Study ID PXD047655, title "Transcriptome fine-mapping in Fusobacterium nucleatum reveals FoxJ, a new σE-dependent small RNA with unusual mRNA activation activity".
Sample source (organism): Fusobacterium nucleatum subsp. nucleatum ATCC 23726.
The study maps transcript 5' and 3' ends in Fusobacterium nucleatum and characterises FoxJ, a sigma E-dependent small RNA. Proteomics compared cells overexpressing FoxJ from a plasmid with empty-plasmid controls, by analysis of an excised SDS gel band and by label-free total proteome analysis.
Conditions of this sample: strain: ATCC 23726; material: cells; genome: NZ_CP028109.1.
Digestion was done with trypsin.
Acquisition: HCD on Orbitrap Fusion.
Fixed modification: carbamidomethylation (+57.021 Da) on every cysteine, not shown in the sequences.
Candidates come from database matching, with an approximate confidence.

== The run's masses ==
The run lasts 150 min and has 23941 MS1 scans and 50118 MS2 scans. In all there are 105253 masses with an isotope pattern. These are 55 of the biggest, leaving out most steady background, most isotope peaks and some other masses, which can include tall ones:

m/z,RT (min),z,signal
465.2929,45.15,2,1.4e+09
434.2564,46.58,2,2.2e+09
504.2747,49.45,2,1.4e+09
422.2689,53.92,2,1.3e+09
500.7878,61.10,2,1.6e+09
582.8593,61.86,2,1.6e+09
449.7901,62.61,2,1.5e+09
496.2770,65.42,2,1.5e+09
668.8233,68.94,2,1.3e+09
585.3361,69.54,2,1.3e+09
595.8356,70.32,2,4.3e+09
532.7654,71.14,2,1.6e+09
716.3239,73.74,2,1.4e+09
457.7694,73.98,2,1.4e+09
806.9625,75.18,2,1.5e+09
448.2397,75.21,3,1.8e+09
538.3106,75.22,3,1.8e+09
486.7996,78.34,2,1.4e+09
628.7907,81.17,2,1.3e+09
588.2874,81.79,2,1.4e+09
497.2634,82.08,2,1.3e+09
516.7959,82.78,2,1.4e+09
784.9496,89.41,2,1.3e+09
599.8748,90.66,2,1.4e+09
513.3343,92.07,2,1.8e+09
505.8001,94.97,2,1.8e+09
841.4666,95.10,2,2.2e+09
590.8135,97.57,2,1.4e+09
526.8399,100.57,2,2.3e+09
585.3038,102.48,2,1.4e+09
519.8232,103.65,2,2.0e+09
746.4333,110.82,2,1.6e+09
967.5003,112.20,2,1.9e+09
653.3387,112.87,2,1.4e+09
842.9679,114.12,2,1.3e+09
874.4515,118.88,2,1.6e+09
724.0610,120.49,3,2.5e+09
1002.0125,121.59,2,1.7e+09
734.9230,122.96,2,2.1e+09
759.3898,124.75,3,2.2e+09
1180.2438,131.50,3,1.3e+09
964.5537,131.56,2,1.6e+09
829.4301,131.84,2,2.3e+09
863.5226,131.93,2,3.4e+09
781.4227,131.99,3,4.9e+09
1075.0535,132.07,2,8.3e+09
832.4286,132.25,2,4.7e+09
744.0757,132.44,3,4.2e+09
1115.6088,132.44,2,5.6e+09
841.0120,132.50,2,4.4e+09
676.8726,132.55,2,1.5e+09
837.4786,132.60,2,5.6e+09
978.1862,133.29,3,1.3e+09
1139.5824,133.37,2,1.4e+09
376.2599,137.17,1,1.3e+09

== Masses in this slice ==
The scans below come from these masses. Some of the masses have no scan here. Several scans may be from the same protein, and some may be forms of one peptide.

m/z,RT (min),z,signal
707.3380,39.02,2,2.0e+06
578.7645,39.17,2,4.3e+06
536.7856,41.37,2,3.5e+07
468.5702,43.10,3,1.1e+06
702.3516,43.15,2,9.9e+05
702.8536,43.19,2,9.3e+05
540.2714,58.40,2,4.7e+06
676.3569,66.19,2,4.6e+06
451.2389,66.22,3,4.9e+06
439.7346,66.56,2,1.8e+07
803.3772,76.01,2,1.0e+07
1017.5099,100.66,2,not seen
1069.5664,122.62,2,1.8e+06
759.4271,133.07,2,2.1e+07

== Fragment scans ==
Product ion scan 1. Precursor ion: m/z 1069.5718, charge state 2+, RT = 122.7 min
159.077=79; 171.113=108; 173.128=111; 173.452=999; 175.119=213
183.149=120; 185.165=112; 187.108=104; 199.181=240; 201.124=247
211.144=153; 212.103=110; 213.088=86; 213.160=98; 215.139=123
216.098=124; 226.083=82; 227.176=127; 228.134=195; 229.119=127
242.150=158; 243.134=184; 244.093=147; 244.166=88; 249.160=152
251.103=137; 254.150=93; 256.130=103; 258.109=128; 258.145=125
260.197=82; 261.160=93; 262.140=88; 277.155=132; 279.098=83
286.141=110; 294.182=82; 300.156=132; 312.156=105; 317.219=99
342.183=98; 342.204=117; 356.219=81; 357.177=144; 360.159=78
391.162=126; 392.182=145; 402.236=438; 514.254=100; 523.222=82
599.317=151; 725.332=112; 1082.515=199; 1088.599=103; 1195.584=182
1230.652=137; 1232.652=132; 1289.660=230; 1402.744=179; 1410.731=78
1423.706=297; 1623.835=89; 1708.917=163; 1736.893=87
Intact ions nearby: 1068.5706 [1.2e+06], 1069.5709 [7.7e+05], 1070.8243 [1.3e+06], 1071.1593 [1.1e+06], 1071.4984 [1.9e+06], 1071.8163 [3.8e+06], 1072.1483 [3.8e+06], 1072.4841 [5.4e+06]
Fragment ions: 402.236 y4; 243.134 b2; 357.177 b3; 1082.515 b9; 1195.584 b10; 1423.706 b12; 1623.835 b14; 1736.893 b15; 215.139 a2; 1708.917 a15
Suggested sequence: ELNERLES[Dehydrated]EIIDISLPGTK
Match confidence: very low, 15%
Could also be: ELNERLE[Dehydrated]SEIIDISLPGTK, very low, 5%; ELNERLESE[Dehydrated]IIDISLPGTK, very low, 5%; ELNE[Dehydrated]RLESEIIDISLPGTK, very low, 5%
Protein: Phenylalanine--tRNA ligase alpha subunit (pheS, Q8RHB4), if the peptide is right

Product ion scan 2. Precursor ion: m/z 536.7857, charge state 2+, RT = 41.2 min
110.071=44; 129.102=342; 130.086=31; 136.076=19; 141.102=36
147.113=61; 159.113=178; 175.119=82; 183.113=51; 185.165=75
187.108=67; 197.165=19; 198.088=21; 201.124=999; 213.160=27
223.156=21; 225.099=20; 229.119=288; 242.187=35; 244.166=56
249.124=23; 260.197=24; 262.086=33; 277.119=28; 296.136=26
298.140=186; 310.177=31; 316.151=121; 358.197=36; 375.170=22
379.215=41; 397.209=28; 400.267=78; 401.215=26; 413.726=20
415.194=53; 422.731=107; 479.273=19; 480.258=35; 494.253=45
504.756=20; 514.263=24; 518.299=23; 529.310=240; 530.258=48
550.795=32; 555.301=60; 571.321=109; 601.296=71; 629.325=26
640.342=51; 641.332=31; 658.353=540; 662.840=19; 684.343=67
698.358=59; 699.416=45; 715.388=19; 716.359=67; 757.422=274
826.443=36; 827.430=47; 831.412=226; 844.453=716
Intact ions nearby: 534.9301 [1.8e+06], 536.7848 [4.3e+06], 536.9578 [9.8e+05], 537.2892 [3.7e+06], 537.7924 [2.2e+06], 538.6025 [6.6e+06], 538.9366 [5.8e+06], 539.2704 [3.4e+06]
Fragment ions: 147.113 y1; 244.166 y2; 400.267 y3; 529.310 y4; 658.353 y5; 757.422 y6; 379.215 y6 2+; 844.453 y7; 422.731 y7 2+; 479.273 y8 2+; 229.119 b2; 316.151 b3; 129.102 y1-H2O; 130.086 y1-NH3; 640.342 y5-H2O; 641.332 y5-NH3; 826.443 y7-H2O; 827.430 y7-NH3; 413.726 y7-H2O 2+; 298.140 b3-H2O; 397.209 b4-H2O; 201.124 a2; 159.113 SV-CO internal; 187.108 SV internal; 415.194 EER internal; 514.263 VEER internal
Suggested sequence: DLSVEERPK
Match confidence: very high, 99%
Protein: Phenylalanine--tRNA ligase alpha subunit (pheS, Q8RHB4)
Probable co-eluting peptide: LKFESGVHR, 2+, precursor 536.80. Ions: 175.119 y1; 242.187 b2; 518.299 b4; 555.301 y5; 684.343 y6; 831.412 y7

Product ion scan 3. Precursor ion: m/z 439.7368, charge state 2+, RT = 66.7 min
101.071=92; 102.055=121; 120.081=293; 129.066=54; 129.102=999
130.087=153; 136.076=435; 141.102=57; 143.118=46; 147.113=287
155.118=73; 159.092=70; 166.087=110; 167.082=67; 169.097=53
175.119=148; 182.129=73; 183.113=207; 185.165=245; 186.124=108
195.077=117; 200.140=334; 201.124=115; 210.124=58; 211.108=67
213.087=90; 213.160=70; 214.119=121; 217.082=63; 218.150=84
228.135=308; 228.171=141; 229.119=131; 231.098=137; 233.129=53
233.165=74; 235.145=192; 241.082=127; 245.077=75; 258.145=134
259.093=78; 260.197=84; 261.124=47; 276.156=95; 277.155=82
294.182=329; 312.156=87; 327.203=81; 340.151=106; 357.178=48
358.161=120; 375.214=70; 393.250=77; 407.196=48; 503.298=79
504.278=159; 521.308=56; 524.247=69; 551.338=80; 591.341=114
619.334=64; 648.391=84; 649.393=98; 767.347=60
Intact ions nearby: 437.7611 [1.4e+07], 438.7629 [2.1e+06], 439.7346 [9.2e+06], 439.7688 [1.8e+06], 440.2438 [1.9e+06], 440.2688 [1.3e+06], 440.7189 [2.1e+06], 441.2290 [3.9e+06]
Fragment ions: 166.087 y1; 294.182 y2; 393.250 y3; 521.308 y4; 375.214 y6 2+; 259.093 b2; 358.161 b3; 277.155 y2-NH3; 503.298 y4-H2O; 504.278 y4-NH3; 241.082 b2-H2O; 340.151 b3-H2O; 102.055 a1; 231.098 a2; 327.203 VQV internal; 357.178 EVQ internal; 101.071 imm Q; 120.081 imm F
Suggested sequence: EEVQVKF
Match confidence: high, 95%
Protein: LemA family protein (lemA, D5RCH2)

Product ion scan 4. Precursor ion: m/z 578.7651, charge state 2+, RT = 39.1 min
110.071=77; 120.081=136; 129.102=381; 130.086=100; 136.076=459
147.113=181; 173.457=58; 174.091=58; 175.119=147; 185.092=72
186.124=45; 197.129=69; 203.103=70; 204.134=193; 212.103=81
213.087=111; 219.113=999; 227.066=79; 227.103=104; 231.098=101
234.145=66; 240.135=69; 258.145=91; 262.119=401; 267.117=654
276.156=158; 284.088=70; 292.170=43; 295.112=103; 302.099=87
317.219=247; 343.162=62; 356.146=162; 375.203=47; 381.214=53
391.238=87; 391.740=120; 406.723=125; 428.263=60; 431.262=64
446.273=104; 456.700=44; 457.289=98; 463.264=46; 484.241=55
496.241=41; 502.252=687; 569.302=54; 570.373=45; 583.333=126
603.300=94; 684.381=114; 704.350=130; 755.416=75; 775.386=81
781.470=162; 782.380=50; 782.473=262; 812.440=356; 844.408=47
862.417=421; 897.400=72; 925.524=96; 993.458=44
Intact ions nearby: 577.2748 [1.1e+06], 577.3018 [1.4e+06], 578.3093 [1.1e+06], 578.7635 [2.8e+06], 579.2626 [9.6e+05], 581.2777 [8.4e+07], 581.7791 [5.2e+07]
Fragment ions: 147.113 y1; 276.156 y2; 502.252 y4; 603.300 y5; 704.350 y6; 775.386 y7; 862.417 y8; 993.458 y9; 295.112 b2; 129.102 y1-H2O; 130.086 y1-NH3; 258.145 y2-H2O; 484.241 y4-H2O; 844.408 y8-H2O; 267.117 a2; 356.146 PEE internal; 136.076 imm Y
Suggested sequence: YMSATTPEEK
Match confidence: very high, 99%
Protein: LemA family protein (lemA, D5RCH2)
Probable co-eluting peptide: EDGAPNIGPKR, 2+, precursor 577.30. Ions: 175.119 y1; 302.099 b3; 457.289 y4; 570.373 y5; 781.470 y7

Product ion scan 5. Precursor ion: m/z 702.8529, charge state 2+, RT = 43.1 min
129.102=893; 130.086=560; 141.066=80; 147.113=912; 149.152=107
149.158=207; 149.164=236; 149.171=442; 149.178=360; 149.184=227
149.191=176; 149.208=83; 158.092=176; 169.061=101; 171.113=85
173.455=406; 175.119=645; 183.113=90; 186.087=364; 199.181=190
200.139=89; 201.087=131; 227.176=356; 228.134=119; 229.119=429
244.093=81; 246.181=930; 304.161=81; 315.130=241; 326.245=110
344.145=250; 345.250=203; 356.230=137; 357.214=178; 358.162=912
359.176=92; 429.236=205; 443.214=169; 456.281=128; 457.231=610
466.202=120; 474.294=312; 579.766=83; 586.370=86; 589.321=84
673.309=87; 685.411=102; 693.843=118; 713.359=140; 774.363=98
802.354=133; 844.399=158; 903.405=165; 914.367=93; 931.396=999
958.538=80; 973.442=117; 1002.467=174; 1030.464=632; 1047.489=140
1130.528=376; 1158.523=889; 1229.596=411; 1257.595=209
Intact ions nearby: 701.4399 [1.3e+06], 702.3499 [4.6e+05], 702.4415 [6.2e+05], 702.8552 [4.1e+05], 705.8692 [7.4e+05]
Fragment ions: 147.113 y1; 246.181 y2; 958.538 y8; 186.087 b2; 315.130 b3; 673.309 b6; 802.354 b7; 931.396 b8; 466.202 b8 2+; 1030.464 b9; 1158.523 b10; 579.766 b10 2+; 1257.595 b11; 129.102 y1-H2O; 130.086 y1-NH3; 356.230 y3-H2O; 357.214 y3-NH3; 456.281 y4-NH3; 169.061 b2-NH3; 914.367 b8-NH3; 158.092 a2; 774.363 a7; 903.405 a8; 1002.467 a9; 1130.528 a10; 1229.596 a11; 693.843 precursor-NH3 2+; 358.162 EEV internal
Suggested sequence: ANEMAREEVQVK selected as M+1
Match confidence: very high, 99%
Protein: LemA family protein (lemA, D5RCH2)

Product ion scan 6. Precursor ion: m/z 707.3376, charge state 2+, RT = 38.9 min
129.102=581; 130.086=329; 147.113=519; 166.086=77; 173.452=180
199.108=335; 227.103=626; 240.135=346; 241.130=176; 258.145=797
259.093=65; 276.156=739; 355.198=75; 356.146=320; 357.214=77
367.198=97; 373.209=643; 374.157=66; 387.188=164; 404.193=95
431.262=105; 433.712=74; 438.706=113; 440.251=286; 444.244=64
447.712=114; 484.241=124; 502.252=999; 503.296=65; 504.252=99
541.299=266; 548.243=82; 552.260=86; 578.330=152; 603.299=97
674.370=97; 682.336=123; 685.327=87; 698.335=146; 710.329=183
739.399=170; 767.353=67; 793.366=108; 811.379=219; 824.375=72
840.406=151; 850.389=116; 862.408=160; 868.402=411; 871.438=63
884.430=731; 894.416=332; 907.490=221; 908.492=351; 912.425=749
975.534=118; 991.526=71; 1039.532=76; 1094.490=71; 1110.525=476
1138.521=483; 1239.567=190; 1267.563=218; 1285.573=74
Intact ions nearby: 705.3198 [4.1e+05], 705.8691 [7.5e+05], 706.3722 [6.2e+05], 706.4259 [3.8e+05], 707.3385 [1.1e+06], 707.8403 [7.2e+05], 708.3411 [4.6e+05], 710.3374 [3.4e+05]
Relative to scan 4, the neutral mass is about 257.14 Da heavier. Recurring here: scan 4's y1, y2, y4, y5 and y8. Shifted by that mass: that scan's b2 to 552.260 (b4 here).
Fragment ions: 147.113 y1; 276.156 y2; 502.252 y4; 603.299 y5; 862.408 y8; 552.260 b4; 710.329 b6; 811.379 b7; 912.425 b8; 1138.521 b10; 1267.563 b11; 129.102 y1-H2O; 130.086 y1-NH3; 258.145 y2-H2O; 387.188 y3-H2O; 484.241 y4-H2O; 241.130 b2-NH3; 404.193 b3-NH3; 793.366 b7-H2O; 894.416 b8-H2O; 447.712 b8-H2O 2+; 682.336 a6; 884.430 a8; 1110.525 a10; 1239.567 a11; 698.335 precursor-H2O 2+; 199.108 TP internal; 227.103 PE internal; 259.093 EE internal; 356.146 PEE internal
Suggested sequence: TRYMSATTPEEK
Match confidence: very high, 99%
Protein: LemA family protein (lemA, D5RCH2)
Probable co-eluting peptide: KEVM[Oxidation]PAPTPAPEK, 2+, precursor 705.87. Ions: 357.214 b3; 373.209 y3; 444.244 y4; 504.252 b4; 541.299 y5; 739.399 y7; 907.490 y9

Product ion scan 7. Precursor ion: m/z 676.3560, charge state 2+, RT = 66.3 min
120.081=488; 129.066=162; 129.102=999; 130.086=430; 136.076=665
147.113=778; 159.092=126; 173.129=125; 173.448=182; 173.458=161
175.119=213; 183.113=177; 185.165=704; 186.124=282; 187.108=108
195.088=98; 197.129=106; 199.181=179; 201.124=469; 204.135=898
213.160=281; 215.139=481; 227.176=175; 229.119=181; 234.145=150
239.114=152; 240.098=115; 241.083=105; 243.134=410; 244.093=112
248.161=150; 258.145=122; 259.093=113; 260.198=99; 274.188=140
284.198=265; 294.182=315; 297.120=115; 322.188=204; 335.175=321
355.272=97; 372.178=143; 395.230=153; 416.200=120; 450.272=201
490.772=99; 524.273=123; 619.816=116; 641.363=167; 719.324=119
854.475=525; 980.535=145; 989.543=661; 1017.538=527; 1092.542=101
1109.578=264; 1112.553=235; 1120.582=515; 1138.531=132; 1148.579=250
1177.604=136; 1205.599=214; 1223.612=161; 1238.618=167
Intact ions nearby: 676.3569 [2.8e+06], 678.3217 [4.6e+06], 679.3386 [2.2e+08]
Fragment ions: 147.113 y1; 204.135 y2; 335.175 y3; 980.535 y8; 490.772 y8 2+; 1109.578 y9; 1238.618 y10; 619.816 y10 2+; 243.134 b2; 372.178 b3; 641.363 b5; 854.475 b7; 1017.538 b8; 1148.579 b9; 1205.599 b10; 129.102 y1-H2O; 130.086 y1-NH3; 186.124 y2-H2O; 187.108 y2-NH3; 215.139 a2; 989.543 a8; 1120.582 a9; 1177.604 a10; 241.083 EE-H2O internal; 259.093 EE internal; 136.076 imm Y
Suggested sequence: LEEIRVNYMGK
Match confidence: very high, 99%
Protein: Phenylalanine--tRNA ligase alpha subunit (pheS, Q8RHB4)

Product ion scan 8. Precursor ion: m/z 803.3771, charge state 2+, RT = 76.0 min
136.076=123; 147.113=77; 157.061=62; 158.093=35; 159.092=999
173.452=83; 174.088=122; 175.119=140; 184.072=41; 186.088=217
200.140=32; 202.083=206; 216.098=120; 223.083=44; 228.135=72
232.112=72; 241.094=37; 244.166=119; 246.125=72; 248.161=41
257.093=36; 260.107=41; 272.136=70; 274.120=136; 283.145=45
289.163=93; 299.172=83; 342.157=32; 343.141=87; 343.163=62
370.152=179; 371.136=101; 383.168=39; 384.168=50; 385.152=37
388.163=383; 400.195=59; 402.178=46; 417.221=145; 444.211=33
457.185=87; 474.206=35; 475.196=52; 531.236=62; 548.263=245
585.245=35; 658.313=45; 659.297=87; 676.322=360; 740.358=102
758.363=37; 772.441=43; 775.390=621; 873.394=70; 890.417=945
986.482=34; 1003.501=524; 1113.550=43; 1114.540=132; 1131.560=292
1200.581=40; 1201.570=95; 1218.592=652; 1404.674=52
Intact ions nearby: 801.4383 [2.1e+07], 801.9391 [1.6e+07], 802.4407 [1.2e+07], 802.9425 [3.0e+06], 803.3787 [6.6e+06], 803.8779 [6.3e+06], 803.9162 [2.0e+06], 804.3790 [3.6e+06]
Fragment ions: 175.119 y1; 289.163 y2; 417.221 y3; 548.263 y4; 676.322 y5; 775.390 y6; 890.417 y7; 1003.501 y8; 1131.560 y9; 1218.592 y10; 1404.674 y11; 202.083 b2; 388.163 b3; 475.196 b4; 158.093 y1-NH3; 272.136 y2-NH3; 400.195 y3-NH3; 531.236 y4-NH3; 659.297 y5-NH3; 758.363 y6-NH3; 873.394 y7-NH3; 986.482 y8-NH3; 1113.550 y9-H2O; 1114.540 y9-NH3; 1200.581 y10-H2O; 1201.570 y10-NH3; 184.072 b2-H2O; 370.152 b3-H2O; 371.136 b3-NH3; 457.185 b4-H2O; 585.245 b5-H2O; 174.088 a2; 200.140 VQ-CO internal; 216.098 SQ internal; 228.135 VQ internal; 232.112 QM-CO internal; 246.125 SW-CO internal; 260.107 QM internal; 274.120 SW internal; 343.163 DVQ internal; 384.168 WSQ-H2O internal; 402.178 WSQ internal; 444.211 SQID internal; 474.206 DVQM internal; 159.092 imm W
Suggested sequence: NSWSQIDVQMQNR
Match confidence: very high, 99%
Protein: LemA family protein (lemA, D5RCH2)

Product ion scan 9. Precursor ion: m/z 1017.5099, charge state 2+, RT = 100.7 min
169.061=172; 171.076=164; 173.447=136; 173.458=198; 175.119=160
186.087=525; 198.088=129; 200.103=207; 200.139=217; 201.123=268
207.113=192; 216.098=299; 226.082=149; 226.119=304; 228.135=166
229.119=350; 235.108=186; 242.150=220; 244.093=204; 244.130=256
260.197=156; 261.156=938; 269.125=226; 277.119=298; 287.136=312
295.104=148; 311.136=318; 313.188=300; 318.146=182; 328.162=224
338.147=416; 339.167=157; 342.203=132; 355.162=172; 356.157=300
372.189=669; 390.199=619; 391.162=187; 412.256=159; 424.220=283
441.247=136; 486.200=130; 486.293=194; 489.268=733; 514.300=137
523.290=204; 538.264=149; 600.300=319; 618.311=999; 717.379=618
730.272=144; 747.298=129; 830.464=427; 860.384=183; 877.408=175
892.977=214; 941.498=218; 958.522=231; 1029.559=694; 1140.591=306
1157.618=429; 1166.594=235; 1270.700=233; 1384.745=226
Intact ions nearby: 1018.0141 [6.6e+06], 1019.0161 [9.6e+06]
Fragment ions: 261.156 y2; 390.199 y3; 489.268 y4; 618.311 y5; 717.379 y6; 830.464 y7; 958.522 y8; 1029.559 y9; 1157.618 y10; 1270.700 y11; 1384.745 y12; 186.087 b2; 287.136 b3; 877.408 b8; 244.130 y2-NH3; 372.189 y3-H2O; 600.300 y5-H2O; 941.498 y8-NH3; 1140.591 y10-NH3; 169.061 b2-NH3; 269.125 b3-H2O; 356.157 b4-H2O; 747.298 b7-NH3; 860.384 b8-NH3; 198.088 NT-H2O internal; 200.103 QA internal; 200.139 NL-CO internal; 201.123 VE-CO internal; 207.113 SF-CO internal; 216.098 NT internal; 226.082 EN-H2O internal; 228.135 NL internal; 229.119 VE internal; 235.108 SF internal; 242.150 LQ internal; 244.093 EN internal; 277.119 FE internal; 313.188 LQA internal; 328.162 QAQ internal; 342.203 LVE internal; 391.162 FEN internal; 412.256 AQLV internal; 441.247 LQAQ internal
Suggested sequence: ANTSFENLQAQLVEVENK
Match confidence: very high, 99%
Protein: LemA family protein (lemA, D5RCH2)

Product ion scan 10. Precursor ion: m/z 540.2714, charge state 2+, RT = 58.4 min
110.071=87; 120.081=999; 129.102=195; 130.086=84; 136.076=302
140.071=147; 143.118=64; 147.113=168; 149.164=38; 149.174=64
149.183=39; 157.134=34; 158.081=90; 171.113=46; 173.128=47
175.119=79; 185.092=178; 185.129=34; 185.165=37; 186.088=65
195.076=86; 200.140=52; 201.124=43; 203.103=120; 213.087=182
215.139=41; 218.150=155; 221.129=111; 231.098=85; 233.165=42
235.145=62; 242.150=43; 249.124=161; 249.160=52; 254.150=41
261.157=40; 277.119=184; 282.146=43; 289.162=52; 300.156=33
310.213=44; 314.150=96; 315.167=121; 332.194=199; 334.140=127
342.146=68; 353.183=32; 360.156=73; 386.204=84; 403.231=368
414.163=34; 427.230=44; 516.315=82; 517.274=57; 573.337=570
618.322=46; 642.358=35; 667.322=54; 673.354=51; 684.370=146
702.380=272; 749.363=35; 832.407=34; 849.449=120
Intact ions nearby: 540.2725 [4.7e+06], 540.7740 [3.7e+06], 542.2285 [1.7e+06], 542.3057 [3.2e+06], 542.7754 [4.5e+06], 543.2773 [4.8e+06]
Fragment ions: 147.113 y1; 218.150 y2; 332.194 y3; 403.231 y4; 516.315 y5; 573.337 y6; 702.380 y7; 849.449 y8; 231.098 b2; 129.102 y1-H2O; 130.086 y1-NH3; 200.140 y2-H2O; 201.124 y2-NH3; 315.167 y3-NH3; 386.204 y4-NH3; 684.370 y7-H2O; 213.087 b2-H2O; 360.156 b3-H2O; 203.103 a2; 143.118 GI-CO internal; 157.134 IA-CO internal; 171.113 GI internal; 185.129 IA internal; 186.088 AN internal; 221.129 TF-CO internal; 242.150 GIA internal; 249.124 TF internal; 277.119 FE internal; 282.146 EGI-H2O internal; 300.156 EGI internal; 334.140 FEG internal; 120.081 imm F
Suggested sequence: ETFEGIANAK
Match confidence: very high, 99%
Protein: LemA family protein (lemA, D5RCH2)

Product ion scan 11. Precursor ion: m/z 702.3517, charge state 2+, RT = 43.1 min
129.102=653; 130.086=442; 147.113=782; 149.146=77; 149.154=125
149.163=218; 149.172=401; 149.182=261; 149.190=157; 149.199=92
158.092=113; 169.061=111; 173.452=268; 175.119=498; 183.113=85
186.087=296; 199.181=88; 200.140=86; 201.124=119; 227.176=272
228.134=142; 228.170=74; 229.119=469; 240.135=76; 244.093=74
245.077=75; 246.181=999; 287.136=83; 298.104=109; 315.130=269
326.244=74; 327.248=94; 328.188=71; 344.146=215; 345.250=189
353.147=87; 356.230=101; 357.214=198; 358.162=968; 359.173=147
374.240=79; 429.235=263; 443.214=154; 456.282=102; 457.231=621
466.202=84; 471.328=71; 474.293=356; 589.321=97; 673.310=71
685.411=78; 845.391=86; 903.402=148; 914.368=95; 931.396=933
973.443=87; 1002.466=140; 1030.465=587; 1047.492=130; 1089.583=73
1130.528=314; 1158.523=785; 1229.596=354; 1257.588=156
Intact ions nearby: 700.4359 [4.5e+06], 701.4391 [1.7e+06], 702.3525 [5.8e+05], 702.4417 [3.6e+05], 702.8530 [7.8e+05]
Fragment ions: 147.113 y1; 246.181 y2; 374.240 y3; 1089.583 y9; 186.087 b2; 315.130 b3; 673.310 b6; 931.396 b8; 466.202 b8 2+; 1030.465 b9; 1158.523 b10; 1257.588 b11; 129.102 y1-H2O; 130.086 y1-NH3; 228.170 y2-H2O; 356.230 y3-H2O; 357.214 y3-NH3; 456.282 y4-NH3; 169.061 b2-NH3; 298.104 b3-NH3; 914.368 b8-NH3; 158.092 a2; 287.136 a3; 903.402 a8; 1002.466 a9; 1130.528 a10; 1229.596 a11; 200.140 VQ-CO internal; 201.124 EV-CO internal; 228.134 VQ internal; 229.119 EV internal; 244.093 NE internal; 358.162 EEV internal
Suggested sequence: ANEMAREEVQVK
Match confidence: very high, 99%
Protein: LemA family protein (lemA, D5RCH2)

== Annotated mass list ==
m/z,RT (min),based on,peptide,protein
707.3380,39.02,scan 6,TRYMSATTPEEK,lemA
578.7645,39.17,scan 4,YMSATTPEEK,lemA
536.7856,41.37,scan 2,DLSVEERPK,pheS
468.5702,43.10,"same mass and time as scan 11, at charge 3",ANEMAREEVQVK,lemA
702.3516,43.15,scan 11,ANEMAREEVQVK,lemA
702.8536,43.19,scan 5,ANEMAREEVQVK selected as M+1,lemA
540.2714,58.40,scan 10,ETFEGIANAK,lemA
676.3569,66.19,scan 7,LEEIRVNYMGK,pheS
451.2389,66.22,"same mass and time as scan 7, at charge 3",LEEIRVNYMGK,pheS
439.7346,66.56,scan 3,EEVQVKF,lemA
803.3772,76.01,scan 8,NSWSQIDVQMQNR,lemA
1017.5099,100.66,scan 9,ANTSFENLQAQLVEVENK,lemA
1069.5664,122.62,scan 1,ELNERLES[Dehydrated]EIIDISLPGTK (only a guess),"pheS, if the peptide is right"
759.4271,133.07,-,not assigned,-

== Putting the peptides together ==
- Scans 2 and 7: 2 peptides of Phenylalanine--tRNA ligase alpha subunit (pheS, Q8RHB4). These scans cover residues 25-35 and 48-56 of its 338 residues. Scan 1 may belong here too.
- Scans 3, 4, 5, 6, 8, 9, 10 and 11: 7 peptides of LemA family protein (lemA, D5RCH2). These scans cover residues 34-46, 66-87, 113-130 and 171-183 of its 183 residues.